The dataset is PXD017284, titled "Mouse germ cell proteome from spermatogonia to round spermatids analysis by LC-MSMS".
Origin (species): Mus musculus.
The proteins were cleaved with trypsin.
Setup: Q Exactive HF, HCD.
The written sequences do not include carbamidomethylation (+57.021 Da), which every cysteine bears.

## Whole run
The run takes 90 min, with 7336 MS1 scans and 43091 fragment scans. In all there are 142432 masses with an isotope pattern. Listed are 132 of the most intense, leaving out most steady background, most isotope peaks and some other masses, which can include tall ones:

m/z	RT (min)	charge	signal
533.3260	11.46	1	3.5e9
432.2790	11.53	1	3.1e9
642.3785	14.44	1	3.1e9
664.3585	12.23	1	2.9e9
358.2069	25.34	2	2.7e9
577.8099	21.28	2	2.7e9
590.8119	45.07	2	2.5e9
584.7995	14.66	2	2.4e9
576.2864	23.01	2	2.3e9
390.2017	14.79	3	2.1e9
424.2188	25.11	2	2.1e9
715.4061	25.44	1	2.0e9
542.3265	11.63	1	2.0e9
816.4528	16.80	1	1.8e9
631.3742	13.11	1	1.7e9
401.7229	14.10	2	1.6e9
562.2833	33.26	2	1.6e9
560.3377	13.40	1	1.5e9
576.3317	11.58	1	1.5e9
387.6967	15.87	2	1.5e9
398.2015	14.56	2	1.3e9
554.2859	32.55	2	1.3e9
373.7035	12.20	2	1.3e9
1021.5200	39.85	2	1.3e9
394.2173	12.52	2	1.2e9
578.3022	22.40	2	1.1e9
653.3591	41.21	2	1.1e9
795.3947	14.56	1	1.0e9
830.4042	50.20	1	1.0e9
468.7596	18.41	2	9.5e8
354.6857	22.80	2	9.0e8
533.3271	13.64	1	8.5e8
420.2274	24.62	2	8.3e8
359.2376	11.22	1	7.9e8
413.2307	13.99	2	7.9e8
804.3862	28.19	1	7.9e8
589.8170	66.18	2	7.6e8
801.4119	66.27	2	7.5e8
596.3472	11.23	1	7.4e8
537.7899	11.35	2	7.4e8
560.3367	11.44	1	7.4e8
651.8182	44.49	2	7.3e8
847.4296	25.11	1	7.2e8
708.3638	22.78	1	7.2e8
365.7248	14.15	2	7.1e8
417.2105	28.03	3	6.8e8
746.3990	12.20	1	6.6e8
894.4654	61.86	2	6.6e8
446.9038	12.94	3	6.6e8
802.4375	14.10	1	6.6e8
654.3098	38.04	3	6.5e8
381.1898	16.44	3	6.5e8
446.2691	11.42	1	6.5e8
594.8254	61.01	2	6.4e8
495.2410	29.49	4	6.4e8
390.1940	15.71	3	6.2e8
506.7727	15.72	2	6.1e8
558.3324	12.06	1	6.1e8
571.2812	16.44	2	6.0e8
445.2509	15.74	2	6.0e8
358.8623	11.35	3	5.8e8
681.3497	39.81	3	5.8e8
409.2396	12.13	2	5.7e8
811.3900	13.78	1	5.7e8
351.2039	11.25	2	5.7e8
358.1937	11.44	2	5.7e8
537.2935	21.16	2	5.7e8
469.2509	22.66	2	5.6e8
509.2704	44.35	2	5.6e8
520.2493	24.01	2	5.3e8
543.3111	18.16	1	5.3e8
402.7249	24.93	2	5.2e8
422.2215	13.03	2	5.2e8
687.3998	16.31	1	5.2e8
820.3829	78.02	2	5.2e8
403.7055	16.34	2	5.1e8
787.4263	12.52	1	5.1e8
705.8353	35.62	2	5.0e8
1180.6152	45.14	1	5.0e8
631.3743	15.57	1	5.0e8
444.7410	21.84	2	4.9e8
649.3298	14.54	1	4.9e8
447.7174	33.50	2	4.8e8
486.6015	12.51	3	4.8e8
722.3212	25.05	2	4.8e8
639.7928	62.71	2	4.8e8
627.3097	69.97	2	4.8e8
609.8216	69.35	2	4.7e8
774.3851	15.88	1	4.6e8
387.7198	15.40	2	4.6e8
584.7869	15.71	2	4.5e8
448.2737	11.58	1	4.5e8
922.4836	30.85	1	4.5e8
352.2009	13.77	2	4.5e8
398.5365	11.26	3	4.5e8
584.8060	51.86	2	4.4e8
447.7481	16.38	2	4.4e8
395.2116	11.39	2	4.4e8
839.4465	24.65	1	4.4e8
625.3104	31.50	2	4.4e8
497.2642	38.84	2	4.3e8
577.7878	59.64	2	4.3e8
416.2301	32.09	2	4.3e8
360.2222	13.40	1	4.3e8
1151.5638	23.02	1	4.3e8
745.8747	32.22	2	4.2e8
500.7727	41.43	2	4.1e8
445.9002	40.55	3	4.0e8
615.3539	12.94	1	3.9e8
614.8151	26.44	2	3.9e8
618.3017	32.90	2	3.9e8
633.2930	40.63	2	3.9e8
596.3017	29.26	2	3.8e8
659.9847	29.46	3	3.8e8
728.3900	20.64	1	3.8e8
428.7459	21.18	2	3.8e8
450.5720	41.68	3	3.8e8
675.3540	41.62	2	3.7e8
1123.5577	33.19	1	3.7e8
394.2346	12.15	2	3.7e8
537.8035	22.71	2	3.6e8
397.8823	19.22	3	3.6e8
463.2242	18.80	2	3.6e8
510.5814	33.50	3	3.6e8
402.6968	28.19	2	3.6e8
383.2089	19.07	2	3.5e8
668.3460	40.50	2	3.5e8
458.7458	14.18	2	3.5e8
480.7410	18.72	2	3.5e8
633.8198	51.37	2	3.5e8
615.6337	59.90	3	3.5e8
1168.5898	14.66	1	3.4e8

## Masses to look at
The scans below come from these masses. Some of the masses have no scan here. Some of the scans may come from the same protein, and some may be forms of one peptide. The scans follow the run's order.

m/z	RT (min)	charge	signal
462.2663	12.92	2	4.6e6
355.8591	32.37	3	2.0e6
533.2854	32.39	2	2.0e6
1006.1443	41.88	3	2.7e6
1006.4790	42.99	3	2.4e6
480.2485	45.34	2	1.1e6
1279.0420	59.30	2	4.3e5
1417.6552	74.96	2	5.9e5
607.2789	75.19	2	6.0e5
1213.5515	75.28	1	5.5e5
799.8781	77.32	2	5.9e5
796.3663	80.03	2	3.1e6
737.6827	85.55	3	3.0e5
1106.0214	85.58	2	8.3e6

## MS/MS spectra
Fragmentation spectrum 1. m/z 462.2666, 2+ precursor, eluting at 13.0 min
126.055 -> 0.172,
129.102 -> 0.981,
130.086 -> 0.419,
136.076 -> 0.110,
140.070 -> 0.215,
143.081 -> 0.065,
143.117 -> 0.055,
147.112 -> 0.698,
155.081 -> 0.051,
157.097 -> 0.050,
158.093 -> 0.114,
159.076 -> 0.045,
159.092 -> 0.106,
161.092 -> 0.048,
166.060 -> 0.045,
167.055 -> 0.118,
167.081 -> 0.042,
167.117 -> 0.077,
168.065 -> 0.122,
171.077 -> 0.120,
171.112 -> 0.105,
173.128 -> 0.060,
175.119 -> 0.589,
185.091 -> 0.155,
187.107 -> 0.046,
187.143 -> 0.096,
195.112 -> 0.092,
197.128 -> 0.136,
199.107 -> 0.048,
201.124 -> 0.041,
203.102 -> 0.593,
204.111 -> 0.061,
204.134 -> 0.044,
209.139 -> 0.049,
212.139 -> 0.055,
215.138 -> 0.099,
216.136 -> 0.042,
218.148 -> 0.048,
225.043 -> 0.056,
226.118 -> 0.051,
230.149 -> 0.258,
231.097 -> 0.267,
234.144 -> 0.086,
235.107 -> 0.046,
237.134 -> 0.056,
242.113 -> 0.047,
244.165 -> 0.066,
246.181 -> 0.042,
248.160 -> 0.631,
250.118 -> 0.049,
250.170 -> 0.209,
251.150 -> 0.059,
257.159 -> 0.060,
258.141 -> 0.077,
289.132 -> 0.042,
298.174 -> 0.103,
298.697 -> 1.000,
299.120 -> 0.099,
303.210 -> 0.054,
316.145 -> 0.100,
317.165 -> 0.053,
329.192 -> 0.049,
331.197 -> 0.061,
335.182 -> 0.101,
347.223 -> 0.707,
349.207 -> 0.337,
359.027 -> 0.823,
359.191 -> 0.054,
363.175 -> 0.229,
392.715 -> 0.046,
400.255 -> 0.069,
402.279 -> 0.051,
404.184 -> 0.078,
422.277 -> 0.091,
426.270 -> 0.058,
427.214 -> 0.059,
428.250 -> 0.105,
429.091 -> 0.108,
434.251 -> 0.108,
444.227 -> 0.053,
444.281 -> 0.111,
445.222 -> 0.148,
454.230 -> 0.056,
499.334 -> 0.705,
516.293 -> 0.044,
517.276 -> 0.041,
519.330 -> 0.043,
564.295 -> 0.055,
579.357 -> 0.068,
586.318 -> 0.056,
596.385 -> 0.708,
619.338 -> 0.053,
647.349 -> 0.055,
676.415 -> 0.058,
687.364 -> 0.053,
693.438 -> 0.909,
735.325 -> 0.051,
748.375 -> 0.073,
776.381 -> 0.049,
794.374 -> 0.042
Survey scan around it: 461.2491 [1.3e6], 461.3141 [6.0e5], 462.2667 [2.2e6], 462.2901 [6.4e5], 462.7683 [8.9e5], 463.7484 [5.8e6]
Assignment: TEPPPVKR
Assignment confidence: high
Protein: DNA polymerase delta subunit 3 (Pold3, Q9EQ28)
Ions assigned: 158.093 -> y1-NH3; 175.119 -> y1; 203.102 -> a2; 231.097 -> b2; 250.170 -> y4++; 298.697 -> y5++; 303.210 -> y2; 347.223 -> y6++; 402.279 -> y3; 422.277 -> int. PPVK; 499.334 -> y4; 519.330 -> int. PPPVK; 579.357 -> y5-NH3; 596.385 -> y5; 676.415 -> y6-NH3; 693.438 -> y6

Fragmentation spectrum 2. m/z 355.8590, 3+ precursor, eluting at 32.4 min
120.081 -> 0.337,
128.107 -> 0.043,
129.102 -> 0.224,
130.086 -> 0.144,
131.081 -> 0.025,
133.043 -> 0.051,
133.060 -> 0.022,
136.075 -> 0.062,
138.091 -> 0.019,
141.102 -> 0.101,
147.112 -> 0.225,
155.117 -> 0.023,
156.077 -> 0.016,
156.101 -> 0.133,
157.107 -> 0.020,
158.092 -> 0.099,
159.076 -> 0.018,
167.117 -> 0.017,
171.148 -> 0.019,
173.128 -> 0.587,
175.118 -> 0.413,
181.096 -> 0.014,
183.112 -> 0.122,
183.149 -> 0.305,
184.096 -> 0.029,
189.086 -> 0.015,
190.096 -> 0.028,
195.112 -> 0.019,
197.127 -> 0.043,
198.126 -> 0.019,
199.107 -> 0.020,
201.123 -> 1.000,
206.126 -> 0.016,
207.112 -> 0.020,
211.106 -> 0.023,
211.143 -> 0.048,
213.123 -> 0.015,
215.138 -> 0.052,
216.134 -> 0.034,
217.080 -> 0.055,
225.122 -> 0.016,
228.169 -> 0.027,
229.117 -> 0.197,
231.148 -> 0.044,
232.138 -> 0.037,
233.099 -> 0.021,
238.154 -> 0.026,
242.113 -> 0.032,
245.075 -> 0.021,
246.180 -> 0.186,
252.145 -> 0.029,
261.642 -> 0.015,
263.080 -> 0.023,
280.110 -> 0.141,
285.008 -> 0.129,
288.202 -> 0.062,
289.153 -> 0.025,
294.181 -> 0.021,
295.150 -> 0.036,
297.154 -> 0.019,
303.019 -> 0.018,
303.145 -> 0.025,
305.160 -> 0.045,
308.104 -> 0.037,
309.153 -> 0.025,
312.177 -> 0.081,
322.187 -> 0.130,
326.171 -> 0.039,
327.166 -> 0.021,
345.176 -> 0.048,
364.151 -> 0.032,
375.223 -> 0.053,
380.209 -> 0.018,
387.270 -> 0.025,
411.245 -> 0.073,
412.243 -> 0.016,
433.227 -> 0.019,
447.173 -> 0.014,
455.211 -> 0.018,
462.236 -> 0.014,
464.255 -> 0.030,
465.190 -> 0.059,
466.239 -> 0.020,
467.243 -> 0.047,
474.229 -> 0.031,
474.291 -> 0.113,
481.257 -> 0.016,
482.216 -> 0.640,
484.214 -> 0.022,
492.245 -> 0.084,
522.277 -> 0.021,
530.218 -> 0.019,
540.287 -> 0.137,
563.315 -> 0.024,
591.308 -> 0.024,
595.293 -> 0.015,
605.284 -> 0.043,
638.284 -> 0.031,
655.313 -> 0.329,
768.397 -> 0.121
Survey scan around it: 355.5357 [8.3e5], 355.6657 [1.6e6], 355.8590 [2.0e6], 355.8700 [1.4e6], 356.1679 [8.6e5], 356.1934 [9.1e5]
Assignment: SLPIDEVHR
Assignment confidence: high
Protein: DNA-directed RNA polymerase I subunit RPA49 (Polr1e, Q8K202)
Ions assigned: 157.107 -> y1-H2O; 158.092 -> y1-NH3; 173.128 -> a2; 175.118 -> y1; 183.112 -> b2-H2O; 201.123 -> b2; 206.126 -> y3++; 261.642 -> y4-H2O++; 289.153 -> y7+++; 295.150 -> y2-NH3; 312.177 -> y2; 326.171 -> int. PID; 411.245 -> y3; 433.227 -> y7++; 455.211 -> int. PIDE; 481.257 -> y8-NH3++; 522.277 -> y4-H2O; 540.287 -> y4; 638.284 -> y5-NH3; 655.313 -> y5; 768.397 -> y6
Probable second peptide in the scan: KSEFVVEVK [z=3] - 147.112 -> y1; 216.134 -> b2; 246.180 -> y2; 345.176 -> b3; 375.223 -> y3; 474.291 -> y4; 492.245 -> b4; 591.308 -> b5

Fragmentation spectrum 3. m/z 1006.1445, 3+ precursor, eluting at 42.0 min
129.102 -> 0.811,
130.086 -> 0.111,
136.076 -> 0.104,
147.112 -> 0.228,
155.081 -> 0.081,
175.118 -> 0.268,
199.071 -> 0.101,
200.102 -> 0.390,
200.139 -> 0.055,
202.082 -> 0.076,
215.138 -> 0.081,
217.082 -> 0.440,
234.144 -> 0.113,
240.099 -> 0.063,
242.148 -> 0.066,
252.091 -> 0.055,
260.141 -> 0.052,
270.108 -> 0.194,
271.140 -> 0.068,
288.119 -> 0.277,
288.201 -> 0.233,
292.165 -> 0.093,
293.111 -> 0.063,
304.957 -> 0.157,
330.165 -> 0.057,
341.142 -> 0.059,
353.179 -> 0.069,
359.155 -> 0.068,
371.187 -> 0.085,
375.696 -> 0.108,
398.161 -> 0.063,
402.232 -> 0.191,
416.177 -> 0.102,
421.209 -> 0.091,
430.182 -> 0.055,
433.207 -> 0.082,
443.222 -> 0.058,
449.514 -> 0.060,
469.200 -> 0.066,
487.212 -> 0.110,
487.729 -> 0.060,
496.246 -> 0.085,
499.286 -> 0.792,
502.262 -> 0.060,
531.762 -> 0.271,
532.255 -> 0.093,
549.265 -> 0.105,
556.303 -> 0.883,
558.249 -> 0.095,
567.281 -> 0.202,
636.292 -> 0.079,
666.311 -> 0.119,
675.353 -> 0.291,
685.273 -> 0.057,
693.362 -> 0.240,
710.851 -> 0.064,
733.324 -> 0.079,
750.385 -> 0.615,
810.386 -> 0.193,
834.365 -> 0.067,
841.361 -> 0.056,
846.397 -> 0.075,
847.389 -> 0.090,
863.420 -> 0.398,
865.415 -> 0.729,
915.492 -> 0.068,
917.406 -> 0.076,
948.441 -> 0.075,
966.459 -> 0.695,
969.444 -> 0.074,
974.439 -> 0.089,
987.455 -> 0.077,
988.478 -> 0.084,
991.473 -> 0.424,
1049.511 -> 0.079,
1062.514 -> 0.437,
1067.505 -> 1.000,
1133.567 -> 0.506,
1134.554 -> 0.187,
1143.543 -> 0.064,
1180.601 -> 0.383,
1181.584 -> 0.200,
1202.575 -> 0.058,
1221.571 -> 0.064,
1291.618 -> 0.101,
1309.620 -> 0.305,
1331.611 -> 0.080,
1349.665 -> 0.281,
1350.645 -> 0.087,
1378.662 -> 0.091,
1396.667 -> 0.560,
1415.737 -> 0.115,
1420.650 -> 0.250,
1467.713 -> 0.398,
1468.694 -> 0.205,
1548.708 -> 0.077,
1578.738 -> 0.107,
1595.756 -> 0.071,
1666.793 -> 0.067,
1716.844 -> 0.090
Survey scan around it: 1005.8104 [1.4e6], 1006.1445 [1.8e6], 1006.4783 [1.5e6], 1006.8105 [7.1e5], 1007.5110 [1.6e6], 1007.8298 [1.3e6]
Assignment: KYEQSNLQAASEAQASELTTN[Deamidated]GHGPPASK as its M+1 isotope
Assignment confidence: fairly high
Protein: DNA polymerase delta subunit 3 (Pold3, Q9EQ28)
Ions assigned: 129.102 -> y1-H2O; 130.086 -> y1-NH3; 136.076 -> immonium Y; 147.112 -> y1; 155.081 -> int. GP; 199.071 -> int. SE-H2O; 200.102 -> int. QA; 202.082 -> int. SN; 215.138 -> int. LT; 217.082 -> int. SE; 234.144 -> y2; 242.148 -> int. LQ; 270.108 -> int. ASE-H2O; 271.140 -> int. QAA; 288.119 -> int. ASE; 292.165 -> b2; 293.111 -> int. YE; 330.165 -> int. SEL; 353.179 -> int. PPAS; 359.155 -> int. AASE; 375.696 -> y8++; 402.232 -> y4; 416.177 -> int. SEAQ; 421.209 -> b3; 433.207 -> y9++; 443.222 -> int. QSNL; 487.729 -> b8-NH3++; 496.246 -> b8++; 499.286 -> y5; 531.762 -> b9++; 549.265 -> b4; 556.303 -> y6; 567.281 -> b10++; 636.292 -> b5; 666.311 -> b12-H2O++; 675.353 -> y7-H2O; 693.362 -> y7; 733.324 -> b6-NH3; 750.385 -> y8; 810.386 -> b15++; 846.397 -> b7-NH3; 847.389 -> y9-H2O; 863.420 -> b7; 865.415 -> y9; 948.441 -> y10-H2O; 966.459 -> y10; 974.439 -> b8-NH3; 991.473 -> b8; 1049.511 -> y11-H2O; 1062.514 -> b9; 1067.505 -> y11; 1133.567 -> b10; 1180.601 -> y12; 1181.584 -> y24-H2O++; 1202.575 -> b11-H2O; 1221.571 -> b23-H2O++; 1291.618 -> y13-H2O; 1309.620 -> y13; 1331.611 -> b12-H2O; 1378.662 -> y14-H2O; 1396.667 -> y14; 1420.650 -> b13; 1467.713 -> y15; 1548.708 -> b14; 1578.738 -> y16-NH3; 1595.756 -> y16; 1666.793 -> y17

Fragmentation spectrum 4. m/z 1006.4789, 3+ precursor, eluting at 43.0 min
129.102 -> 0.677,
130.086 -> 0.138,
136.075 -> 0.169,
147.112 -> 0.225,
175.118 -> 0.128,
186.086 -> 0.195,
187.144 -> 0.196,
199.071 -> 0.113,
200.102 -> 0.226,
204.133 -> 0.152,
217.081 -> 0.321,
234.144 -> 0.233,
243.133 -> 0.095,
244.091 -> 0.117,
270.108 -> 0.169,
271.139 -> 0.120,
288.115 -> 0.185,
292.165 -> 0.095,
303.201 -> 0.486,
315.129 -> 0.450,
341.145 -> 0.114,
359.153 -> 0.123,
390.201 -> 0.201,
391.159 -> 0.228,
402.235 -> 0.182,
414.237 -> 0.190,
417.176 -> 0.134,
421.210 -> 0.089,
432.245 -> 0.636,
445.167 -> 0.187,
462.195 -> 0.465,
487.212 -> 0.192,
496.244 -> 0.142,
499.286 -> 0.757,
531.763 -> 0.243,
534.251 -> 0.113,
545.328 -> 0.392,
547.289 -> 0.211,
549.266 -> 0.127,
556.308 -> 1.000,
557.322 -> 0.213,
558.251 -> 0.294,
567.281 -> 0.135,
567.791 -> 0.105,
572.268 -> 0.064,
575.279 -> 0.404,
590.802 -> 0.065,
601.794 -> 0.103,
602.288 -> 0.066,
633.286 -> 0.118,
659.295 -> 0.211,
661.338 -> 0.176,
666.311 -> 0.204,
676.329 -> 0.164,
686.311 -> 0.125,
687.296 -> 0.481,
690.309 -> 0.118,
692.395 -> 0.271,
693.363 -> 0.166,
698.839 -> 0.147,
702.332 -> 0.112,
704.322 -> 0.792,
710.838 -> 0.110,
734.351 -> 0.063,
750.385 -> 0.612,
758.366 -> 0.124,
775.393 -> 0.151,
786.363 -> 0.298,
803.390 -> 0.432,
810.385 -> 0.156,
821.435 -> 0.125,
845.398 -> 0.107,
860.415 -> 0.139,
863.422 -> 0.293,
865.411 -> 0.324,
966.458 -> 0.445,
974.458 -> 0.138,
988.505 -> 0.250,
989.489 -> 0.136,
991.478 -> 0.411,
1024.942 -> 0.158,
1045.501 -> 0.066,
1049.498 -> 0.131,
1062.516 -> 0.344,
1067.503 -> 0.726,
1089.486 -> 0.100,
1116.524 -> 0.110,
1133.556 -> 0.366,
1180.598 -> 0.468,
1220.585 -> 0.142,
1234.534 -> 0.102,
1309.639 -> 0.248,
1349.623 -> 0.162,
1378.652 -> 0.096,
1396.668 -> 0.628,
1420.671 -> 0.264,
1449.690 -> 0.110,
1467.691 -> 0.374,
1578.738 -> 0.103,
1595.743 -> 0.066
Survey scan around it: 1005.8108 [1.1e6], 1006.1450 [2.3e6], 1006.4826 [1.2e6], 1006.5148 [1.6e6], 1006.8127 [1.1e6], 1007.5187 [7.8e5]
Assignment: KYEQSNLQAASEAQASELTTN[Deamidated]GHGPPASK as its M+2 isotope
Assignment confidence: fairly high
Protein: DNA polymerase delta subunit 3 (Pold3, Q9EQ28)
Ions assigned: 129.102 -> y1-H2O; 130.086 -> y1-NH3; 136.075 -> immonium Y; 147.112 -> y1; 199.071 -> int. SE-H2O; 200.102 -> int. QA; 217.081 -> int. SE; 234.144 -> y2; 243.133 -> int. EL; 270.108 -> int. ASE-H2O; 271.139 -> int. QAA; 288.115 -> int. ASE; 292.165 -> b2; 359.153 -> int. AASE; 402.235 -> y4; 421.210 -> b3; 496.244 -> b8++; 499.286 -> y5; 531.763 -> b9++; 534.251 -> y11++; 549.266 -> b4; 556.308 -> y6; 567.281 -> b10++; 590.802 -> y12++; 601.794 -> b11-H2O++; 602.288 -> b11-NH3++; 666.311 -> b12-H2O++; 676.329 -> y7-NH3; 693.363 -> y7; 698.839 -> y14++; 702.332 -> b13-NH3++; 710.838 -> b13++; 734.351 -> y15++; 750.385 -> y8; 810.385 -> b15++; 845.398 -> b7-H2O; 863.422 -> b7; 865.411 -> y9; 966.458 -> y10; 974.458 -> b8-NH3; 991.478 -> b8; 1045.501 -> b9-NH3; 1049.498 -> y11-H2O; 1062.516 -> b9; 1067.503 -> y11; 1116.524 -> b10-NH3; 1133.556 -> b10; 1180.598 -> y12; 1220.585 -> b11; 1309.639 -> y13; 1349.623 -> b12; 1378.652 -> y14-H2O; 1396.668 -> y14; 1420.671 -> b13; 1449.690 -> y15-H2O; 1467.691 -> y15; 1578.738 -> y16-NH3; 1595.743 -> y16

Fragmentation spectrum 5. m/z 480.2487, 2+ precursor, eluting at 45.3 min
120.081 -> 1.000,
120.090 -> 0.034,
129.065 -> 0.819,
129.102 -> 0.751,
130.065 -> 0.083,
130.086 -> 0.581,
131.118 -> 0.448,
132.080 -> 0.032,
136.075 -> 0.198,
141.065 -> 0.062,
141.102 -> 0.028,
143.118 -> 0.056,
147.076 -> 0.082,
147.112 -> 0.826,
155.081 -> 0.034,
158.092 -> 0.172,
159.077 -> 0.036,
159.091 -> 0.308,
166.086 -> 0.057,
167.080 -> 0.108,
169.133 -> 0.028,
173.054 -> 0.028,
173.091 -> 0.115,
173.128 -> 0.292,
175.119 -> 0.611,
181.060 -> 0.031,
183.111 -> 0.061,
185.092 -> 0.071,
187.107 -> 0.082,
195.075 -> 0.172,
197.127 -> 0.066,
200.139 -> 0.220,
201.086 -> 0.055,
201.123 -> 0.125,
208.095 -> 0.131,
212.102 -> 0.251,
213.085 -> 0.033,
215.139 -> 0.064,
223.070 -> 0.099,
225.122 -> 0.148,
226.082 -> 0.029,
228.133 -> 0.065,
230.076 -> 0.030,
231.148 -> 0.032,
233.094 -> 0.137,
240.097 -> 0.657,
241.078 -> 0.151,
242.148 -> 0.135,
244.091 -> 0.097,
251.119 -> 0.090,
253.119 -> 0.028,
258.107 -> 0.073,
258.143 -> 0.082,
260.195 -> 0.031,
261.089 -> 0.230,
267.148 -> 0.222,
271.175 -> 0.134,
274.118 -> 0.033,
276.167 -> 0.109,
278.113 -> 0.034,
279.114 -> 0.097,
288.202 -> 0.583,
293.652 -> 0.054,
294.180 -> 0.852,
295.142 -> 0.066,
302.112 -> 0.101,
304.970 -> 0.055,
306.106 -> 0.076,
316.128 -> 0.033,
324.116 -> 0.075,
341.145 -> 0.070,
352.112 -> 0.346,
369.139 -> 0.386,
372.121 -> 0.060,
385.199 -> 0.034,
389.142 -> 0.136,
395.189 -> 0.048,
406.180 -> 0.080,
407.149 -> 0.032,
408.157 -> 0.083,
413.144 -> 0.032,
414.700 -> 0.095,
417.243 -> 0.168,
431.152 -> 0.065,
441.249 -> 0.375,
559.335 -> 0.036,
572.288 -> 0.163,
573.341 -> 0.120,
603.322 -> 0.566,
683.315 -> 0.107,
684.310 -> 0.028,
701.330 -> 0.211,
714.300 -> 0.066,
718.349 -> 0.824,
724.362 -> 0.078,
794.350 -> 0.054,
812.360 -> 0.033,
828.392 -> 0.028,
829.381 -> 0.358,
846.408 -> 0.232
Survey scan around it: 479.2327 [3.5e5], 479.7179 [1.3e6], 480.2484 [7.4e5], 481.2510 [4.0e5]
Assignment: LQDWELR
Assignment confidence: high
Protein: Tyrosine-protein kinase Fer (Fer, P70451)
Ions assigned: 158.092 -> y1-NH3; 159.091 -> immonium W; 175.119 -> y1; 225.122 -> b2-NH3; 242.148 -> b2; 271.175 -> y2-NH3; 288.202 -> y2; 293.652 -> y4-NH3++; 413.144 -> int. DWE-H2O; 414.700 -> y6-H2O++; 417.243 -> y3; 431.152 -> int. DWE; 603.322 -> y4; 718.349 -> y5; 828.392 -> y6-H2O; 829.381 -> y6-NH3; 846.408 -> y6

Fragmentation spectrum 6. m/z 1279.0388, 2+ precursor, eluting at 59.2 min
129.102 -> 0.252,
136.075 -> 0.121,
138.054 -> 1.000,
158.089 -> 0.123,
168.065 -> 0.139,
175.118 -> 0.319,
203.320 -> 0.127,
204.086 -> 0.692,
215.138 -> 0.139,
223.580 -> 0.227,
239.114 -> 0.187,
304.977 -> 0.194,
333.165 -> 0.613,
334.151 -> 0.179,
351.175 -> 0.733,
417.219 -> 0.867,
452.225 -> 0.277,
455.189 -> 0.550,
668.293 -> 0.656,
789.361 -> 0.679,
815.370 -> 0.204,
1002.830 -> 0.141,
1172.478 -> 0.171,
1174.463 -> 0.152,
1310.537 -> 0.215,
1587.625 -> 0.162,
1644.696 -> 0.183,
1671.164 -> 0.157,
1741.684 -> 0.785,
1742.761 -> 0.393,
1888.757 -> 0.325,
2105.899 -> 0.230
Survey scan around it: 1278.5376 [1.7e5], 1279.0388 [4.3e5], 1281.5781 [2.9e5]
Assignment: NVHTTDFPGNYAGYDDAWDQNR as its M+1 isotope
Assignment confidence: fairly high
Protein: DNA-directed RNA polymerases I and III subunit RPAC1 (Polr1c, P52432)
Ions assigned: 136.075 -> immonium Y; 175.118 -> y1; 239.114 -> int. HT; 333.165 -> b3-H2O; 334.151 -> b3-NH3; 351.175 -> b3; 417.219 -> y3; 452.225 -> b4; 455.189 -> int. HTTD; 668.293 -> b6; 789.361 -> y6; 815.370 -> b7; 1310.537 -> y11; 1587.625 -> y13; 1644.696 -> y14; 1888.757 -> y16

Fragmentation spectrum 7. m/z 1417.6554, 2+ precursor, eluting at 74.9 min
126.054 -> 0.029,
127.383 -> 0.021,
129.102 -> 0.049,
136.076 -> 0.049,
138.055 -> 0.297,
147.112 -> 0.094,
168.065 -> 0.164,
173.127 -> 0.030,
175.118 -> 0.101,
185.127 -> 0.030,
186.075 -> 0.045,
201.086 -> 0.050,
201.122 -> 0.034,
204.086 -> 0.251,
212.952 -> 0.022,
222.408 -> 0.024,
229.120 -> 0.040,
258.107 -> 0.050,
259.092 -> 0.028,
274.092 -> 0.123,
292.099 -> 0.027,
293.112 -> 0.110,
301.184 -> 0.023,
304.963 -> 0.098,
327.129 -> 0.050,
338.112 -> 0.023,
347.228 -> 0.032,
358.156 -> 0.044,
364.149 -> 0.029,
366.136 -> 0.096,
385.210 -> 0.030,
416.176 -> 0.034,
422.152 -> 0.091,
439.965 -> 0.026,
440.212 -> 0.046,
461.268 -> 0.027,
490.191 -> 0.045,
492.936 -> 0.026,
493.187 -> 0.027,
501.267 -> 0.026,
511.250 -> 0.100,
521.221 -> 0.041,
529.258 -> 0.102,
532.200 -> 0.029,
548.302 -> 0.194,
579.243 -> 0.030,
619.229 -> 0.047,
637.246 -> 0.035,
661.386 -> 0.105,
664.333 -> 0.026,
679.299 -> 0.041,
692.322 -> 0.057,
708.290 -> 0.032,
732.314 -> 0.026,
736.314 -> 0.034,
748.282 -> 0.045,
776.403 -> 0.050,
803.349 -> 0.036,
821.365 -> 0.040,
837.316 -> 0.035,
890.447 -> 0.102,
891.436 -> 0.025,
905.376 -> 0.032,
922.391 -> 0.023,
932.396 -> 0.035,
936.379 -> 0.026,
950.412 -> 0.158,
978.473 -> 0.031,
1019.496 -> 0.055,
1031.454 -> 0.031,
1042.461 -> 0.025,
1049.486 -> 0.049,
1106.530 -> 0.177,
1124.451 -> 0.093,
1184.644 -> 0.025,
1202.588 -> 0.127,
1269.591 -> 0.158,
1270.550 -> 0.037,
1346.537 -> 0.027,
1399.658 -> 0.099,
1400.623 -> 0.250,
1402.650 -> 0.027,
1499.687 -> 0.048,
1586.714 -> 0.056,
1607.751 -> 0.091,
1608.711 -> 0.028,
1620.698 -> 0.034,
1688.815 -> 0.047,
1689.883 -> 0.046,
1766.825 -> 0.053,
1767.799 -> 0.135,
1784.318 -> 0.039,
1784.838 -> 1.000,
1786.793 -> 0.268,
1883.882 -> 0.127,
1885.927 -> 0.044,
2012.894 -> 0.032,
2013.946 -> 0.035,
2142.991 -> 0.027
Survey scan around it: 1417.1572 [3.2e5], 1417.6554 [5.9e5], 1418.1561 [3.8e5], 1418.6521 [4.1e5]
Assignment: LAEGSAYEEVPTSVMYSENDISNSIK as its M+1 isotope
Assignment confidence: high
Protein: 1-phosphatidylinositol 4,5-bisphosphate phosphodiesterase gamma-1 (Plcg1, Q62077)
Ions assigned: 129.102 -> y1-H2O; 136.076 -> immonium Y; 147.112 -> y1; 173.127 -> int. IS-CO; 185.127 -> b2; 201.086 -> int. AE; 201.122 -> int. IS; 229.120 -> int. EV; 258.107 -> int. AEG; 259.092 -> int. EE; 293.112 -> int. YE; 347.228 -> y3; 364.149 -> int. AYE; 422.152 -> int. YEE; 440.212 -> b5-H2O; 461.268 -> y4; 493.187 -> int. AYEE; 501.267 -> a6; 511.250 -> b6-H2O; 521.221 -> int. YEEV; 529.258 -> b6; 548.302 -> y5; 661.386 -> y6; 692.322 -> b7; 776.403 -> y7; 803.349 -> b8-H2O; 821.365 -> b8; 890.447 -> y8; 932.396 -> b9-H2O; 950.412 -> b9; 1019.496 -> y9; 1031.454 -> b10-H2O; 1049.486 -> b10; 1106.530 -> y10; 1269.591 -> y11; 1400.623 -> y12; 1499.687 -> y13; 1586.714 -> y14; 1766.825 -> y16-H2O; 1767.799 -> y16-NH3; 1784.838 -> y16; 1883.882 -> y17

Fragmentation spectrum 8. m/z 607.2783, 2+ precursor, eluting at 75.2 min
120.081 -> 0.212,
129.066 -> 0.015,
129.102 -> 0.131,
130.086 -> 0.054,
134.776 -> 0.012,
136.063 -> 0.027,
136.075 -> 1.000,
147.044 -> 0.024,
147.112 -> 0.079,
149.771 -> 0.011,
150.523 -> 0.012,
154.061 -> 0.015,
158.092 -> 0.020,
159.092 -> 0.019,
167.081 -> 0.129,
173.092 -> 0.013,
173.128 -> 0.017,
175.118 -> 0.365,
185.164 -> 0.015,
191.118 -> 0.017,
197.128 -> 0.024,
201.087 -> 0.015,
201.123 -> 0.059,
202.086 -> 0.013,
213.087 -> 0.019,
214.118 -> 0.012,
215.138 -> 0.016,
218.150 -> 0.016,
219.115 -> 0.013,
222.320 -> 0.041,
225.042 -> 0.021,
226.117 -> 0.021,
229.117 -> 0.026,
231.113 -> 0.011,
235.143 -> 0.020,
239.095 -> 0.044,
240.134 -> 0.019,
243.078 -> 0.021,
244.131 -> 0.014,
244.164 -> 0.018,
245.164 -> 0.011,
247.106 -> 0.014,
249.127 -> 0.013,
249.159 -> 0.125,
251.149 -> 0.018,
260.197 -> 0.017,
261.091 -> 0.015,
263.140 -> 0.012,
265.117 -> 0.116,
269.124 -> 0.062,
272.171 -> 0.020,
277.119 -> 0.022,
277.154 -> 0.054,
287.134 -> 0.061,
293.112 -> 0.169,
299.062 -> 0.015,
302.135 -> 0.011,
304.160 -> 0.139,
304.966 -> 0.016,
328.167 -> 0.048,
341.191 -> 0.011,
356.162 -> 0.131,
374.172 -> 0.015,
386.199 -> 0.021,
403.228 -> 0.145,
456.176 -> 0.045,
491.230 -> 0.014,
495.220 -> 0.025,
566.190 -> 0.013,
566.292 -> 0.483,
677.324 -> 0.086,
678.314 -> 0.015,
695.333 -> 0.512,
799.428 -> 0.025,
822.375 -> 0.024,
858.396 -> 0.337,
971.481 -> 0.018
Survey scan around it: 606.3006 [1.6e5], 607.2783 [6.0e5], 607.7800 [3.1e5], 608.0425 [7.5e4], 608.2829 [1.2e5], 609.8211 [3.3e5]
Assignment: [Gln->pyro-Glu]-QMLYEYVER
Assignment confidence: high
Protein: DNA polymerase delta subunit 3 (Pold3, Q9EQ28)
Ions assigned: 136.075 -> immonium Y; 158.092 -> y1-NH3; 175.118 -> y1; 201.123 -> int. VE-CO; 229.117 -> int. VE; 235.143 -> int. YV-CO; 243.078 -> b2; 249.159 -> int. LY-CO; 263.140 -> int. YV; 265.117 -> int. YE-CO; 277.154 -> int. LY; 287.134 -> y2-NH3; 293.112 -> int. YE; 304.160 -> y2; 328.167 -> a3; 356.162 -> b3; 386.199 -> y3-NH3; 403.228 -> y3; 456.176 -> int. YEY; 566.292 -> y4; 677.324 -> y5-H2O; 695.333 -> y5; 858.396 -> y6; 971.481 -> y7

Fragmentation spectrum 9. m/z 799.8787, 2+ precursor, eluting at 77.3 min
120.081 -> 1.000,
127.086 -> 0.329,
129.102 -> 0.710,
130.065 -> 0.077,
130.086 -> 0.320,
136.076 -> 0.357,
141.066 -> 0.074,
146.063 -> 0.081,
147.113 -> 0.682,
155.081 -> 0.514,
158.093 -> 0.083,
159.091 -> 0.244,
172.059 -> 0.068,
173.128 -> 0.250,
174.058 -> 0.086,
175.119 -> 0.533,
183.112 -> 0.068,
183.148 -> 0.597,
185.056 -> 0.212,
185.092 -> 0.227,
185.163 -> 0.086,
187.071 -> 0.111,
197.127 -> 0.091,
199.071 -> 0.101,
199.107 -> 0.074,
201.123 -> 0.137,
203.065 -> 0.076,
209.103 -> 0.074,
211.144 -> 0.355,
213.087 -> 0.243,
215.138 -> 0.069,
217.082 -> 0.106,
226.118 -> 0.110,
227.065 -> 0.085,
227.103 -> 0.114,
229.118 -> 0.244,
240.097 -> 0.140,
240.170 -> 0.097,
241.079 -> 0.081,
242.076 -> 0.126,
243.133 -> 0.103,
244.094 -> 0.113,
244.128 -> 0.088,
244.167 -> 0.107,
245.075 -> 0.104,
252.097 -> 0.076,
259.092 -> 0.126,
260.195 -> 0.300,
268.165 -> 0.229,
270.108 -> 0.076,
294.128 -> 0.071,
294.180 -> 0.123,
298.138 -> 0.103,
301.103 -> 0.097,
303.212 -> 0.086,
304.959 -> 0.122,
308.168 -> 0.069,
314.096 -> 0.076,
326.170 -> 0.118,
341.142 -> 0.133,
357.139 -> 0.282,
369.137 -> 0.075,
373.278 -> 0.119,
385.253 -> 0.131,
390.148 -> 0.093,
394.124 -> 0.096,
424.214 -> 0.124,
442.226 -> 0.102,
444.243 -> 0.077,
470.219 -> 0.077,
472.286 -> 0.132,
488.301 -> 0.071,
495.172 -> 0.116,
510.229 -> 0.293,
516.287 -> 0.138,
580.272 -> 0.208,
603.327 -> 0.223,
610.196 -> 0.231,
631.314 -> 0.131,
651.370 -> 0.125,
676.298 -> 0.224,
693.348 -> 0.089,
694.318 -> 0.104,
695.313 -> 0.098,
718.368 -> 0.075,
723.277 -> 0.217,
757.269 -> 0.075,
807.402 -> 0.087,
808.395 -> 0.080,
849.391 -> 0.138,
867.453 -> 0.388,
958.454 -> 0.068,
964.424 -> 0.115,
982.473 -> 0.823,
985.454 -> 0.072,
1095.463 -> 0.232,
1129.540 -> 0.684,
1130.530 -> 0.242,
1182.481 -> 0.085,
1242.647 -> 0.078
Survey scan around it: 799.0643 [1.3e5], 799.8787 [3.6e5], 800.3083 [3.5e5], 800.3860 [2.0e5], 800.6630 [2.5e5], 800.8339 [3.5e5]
Assignment: DSGPLFN[Deamidated]TDYDILK
Assignment confidence: high
Protein: DNA polymerase delta subunit 3 (Pold3, Q9EQ28)
Ions assigned: 120.081 -> immonium F; 129.102 -> y1-H2O; 130.086 -> y1-NH3; 136.076 -> immonium Y; 147.113 -> y1; 185.056 -> b2-H2O; 203.065 -> b2; 242.076 -> b3-H2O; 260.195 -> y2; 268.165 -> int. GPL; 357.139 -> b4; 373.278 -> y3; 394.124 -> int. DYD; 442.226 -> a5; 470.219 -> b5; 488.301 -> y4; 495.172 -> int. N[Deamidated]TDY; 651.370 -> y5; 867.453 -> y7; 982.473 -> y8; 1129.540 -> y9; 1242.647 -> y10

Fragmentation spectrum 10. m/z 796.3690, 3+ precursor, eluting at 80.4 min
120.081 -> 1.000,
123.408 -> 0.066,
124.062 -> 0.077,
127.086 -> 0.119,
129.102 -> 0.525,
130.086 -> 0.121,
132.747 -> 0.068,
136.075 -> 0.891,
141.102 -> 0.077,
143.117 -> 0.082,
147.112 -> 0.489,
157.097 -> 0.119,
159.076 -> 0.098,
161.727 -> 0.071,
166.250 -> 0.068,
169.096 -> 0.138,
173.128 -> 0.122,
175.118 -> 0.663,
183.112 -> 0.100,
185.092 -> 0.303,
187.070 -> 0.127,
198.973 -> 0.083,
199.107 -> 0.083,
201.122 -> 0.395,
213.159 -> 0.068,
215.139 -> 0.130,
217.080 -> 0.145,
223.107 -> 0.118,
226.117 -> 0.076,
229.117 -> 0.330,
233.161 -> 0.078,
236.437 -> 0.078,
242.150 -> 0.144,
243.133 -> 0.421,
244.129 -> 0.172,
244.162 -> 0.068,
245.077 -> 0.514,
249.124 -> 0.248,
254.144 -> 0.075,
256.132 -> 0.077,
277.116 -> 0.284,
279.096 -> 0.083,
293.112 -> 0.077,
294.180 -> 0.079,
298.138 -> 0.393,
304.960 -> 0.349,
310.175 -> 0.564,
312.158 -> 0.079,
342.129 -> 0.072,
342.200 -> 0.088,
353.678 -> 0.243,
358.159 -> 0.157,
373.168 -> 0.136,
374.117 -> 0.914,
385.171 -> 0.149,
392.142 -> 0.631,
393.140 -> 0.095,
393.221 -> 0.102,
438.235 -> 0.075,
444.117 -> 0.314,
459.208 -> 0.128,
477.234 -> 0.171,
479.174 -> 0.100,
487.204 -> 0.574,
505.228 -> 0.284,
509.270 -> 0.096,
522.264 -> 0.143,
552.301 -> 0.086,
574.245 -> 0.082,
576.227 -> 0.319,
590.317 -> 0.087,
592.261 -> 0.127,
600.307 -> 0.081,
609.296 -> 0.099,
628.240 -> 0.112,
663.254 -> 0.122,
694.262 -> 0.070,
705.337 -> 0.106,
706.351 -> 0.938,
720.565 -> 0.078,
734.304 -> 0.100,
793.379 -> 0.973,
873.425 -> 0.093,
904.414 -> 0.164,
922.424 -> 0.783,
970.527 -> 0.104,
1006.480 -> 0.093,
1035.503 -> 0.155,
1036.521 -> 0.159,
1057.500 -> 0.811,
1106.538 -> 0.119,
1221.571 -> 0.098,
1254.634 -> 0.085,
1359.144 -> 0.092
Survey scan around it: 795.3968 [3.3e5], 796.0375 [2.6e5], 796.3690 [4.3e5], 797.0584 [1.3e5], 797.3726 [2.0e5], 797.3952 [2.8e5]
Assignment: FEDILSPAEYDALESPSEAFR as its M+1 isotope
Assignment confidence: high
Protein: DNA-directed RNA polymerase I subunit RPA49 (Polr1e, Q8K202)
Ions assigned: 120.081 -> immonium F; 136.075 -> immonium Y; 175.118 -> y1; 249.124 -> a2; 277.116 -> b2; 298.138 -> int. PAE; 342.200 -> int. DIL; 353.678 -> y6++; 358.159 -> int. EDI; 385.171 -> int. SPAE; 392.142 -> b3; 393.221 -> y3; 477.234 -> a4; 479.174 -> int. AEYD; 505.228 -> b4; 522.264 -> y4; 576.227 -> int. PAEYD; 592.261 -> y5-NH3; 600.307 -> b5-H2O; 609.296 -> y5; 705.337 -> b6; 706.351 -> y6; 793.379 -> y7; 873.425 -> b8; 904.414 -> y8-H2O; 922.424 -> y8; 1035.503 -> y9; 1106.538 -> y10; 1221.571 -> y11

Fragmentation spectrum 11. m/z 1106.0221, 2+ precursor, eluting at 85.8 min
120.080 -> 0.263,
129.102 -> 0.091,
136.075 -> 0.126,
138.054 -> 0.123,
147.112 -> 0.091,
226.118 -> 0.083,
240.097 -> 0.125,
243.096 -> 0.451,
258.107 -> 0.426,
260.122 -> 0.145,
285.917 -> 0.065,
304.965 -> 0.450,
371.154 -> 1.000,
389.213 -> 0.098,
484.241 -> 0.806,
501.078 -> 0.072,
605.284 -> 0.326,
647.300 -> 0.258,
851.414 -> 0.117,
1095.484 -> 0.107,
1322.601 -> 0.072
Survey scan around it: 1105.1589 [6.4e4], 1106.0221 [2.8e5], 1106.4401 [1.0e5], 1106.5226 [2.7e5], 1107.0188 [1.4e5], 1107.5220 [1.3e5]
Assignment: [Acetyl]-AEQLYLENIDEFVTDQNK
Assignment confidence: high
Protein: DNA polymerase delta subunit 3 (Pold3, Q9EQ28)
Ions assigned: 120.080 -> immonium F; 129.102 -> y1-H2O; 136.075 -> immonium Y; 147.112 -> y1; 240.097 -> int. EQ-H2O; 243.096 -> b2; 258.107 -> int. EQ; 371.154 -> b3; 389.213 -> y3; 484.241 -> b4; 605.284 -> y5; 647.300 -> b5; 851.414 -> y7; 1095.484 -> y9; 1322.601 -> y11

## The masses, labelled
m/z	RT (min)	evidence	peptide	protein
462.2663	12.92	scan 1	TEPPPVKR	Pold3
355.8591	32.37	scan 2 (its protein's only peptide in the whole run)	SLPIDEVHR	Polr1e (rests on one peptide)
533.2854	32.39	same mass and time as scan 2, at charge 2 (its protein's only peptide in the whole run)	SLPIDEVHR	Polr1e (rests on one peptide)
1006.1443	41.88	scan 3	KYEQSNLQAASEAQASELTTN[Deamidated]GHGPPASK as its M+1 isotope	Pold3
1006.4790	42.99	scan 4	KYEQSNLQAASEAQASELTTN[Deamidated]GHGPPASK as its M+2 isotope	Pold3
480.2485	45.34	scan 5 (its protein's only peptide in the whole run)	LQDWELR	Fer (rests on one peptide)
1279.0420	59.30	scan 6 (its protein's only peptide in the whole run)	NVHTTDFPGNYAGYDDAWDQNR as its M+1 isotope	Polr1c (rests on one peptide)
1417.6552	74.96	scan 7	LAEGSAYEEVPTSVMYSENDISNSIK as its M+1 isotope	Plcg1
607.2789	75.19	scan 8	[Gln->pyro-Glu]-QMLYEYVER	Pold3
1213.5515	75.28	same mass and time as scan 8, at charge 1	[Gln->pyro-Glu]-QMLYEYVER	Pold3
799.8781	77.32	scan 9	DSGPLFN[Deamidated]TDYDILK	Pold3
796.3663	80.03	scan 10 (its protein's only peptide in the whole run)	FEDILSPAEYDALESPSEAFR as its M+1 isotope	Polr1e (rests on one peptide)
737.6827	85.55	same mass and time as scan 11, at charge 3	[Acetyl]-AEQLYLENIDEFVTDQNK	Pold3
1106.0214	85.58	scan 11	[Acetyl]-AEQLYLENIDEFVTDQNK	Pold3

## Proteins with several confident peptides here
- Scans 1, 3, 4, 8, 9 and 11: 5 peptides of DNA polymerase delta subunit 3 (Pold3, Q9EQ28). These scans cover residues 2-19, 39-47, 110-123, 153-181 and 363-370 of its 462 residues.
- Scans 2 and 10: 2 peptides of DNA-directed RNA polymerase I subunit RPA49 (Polr1e, Q8K202). These scans cover residues 279-299 and 325-333 of its 482 residues.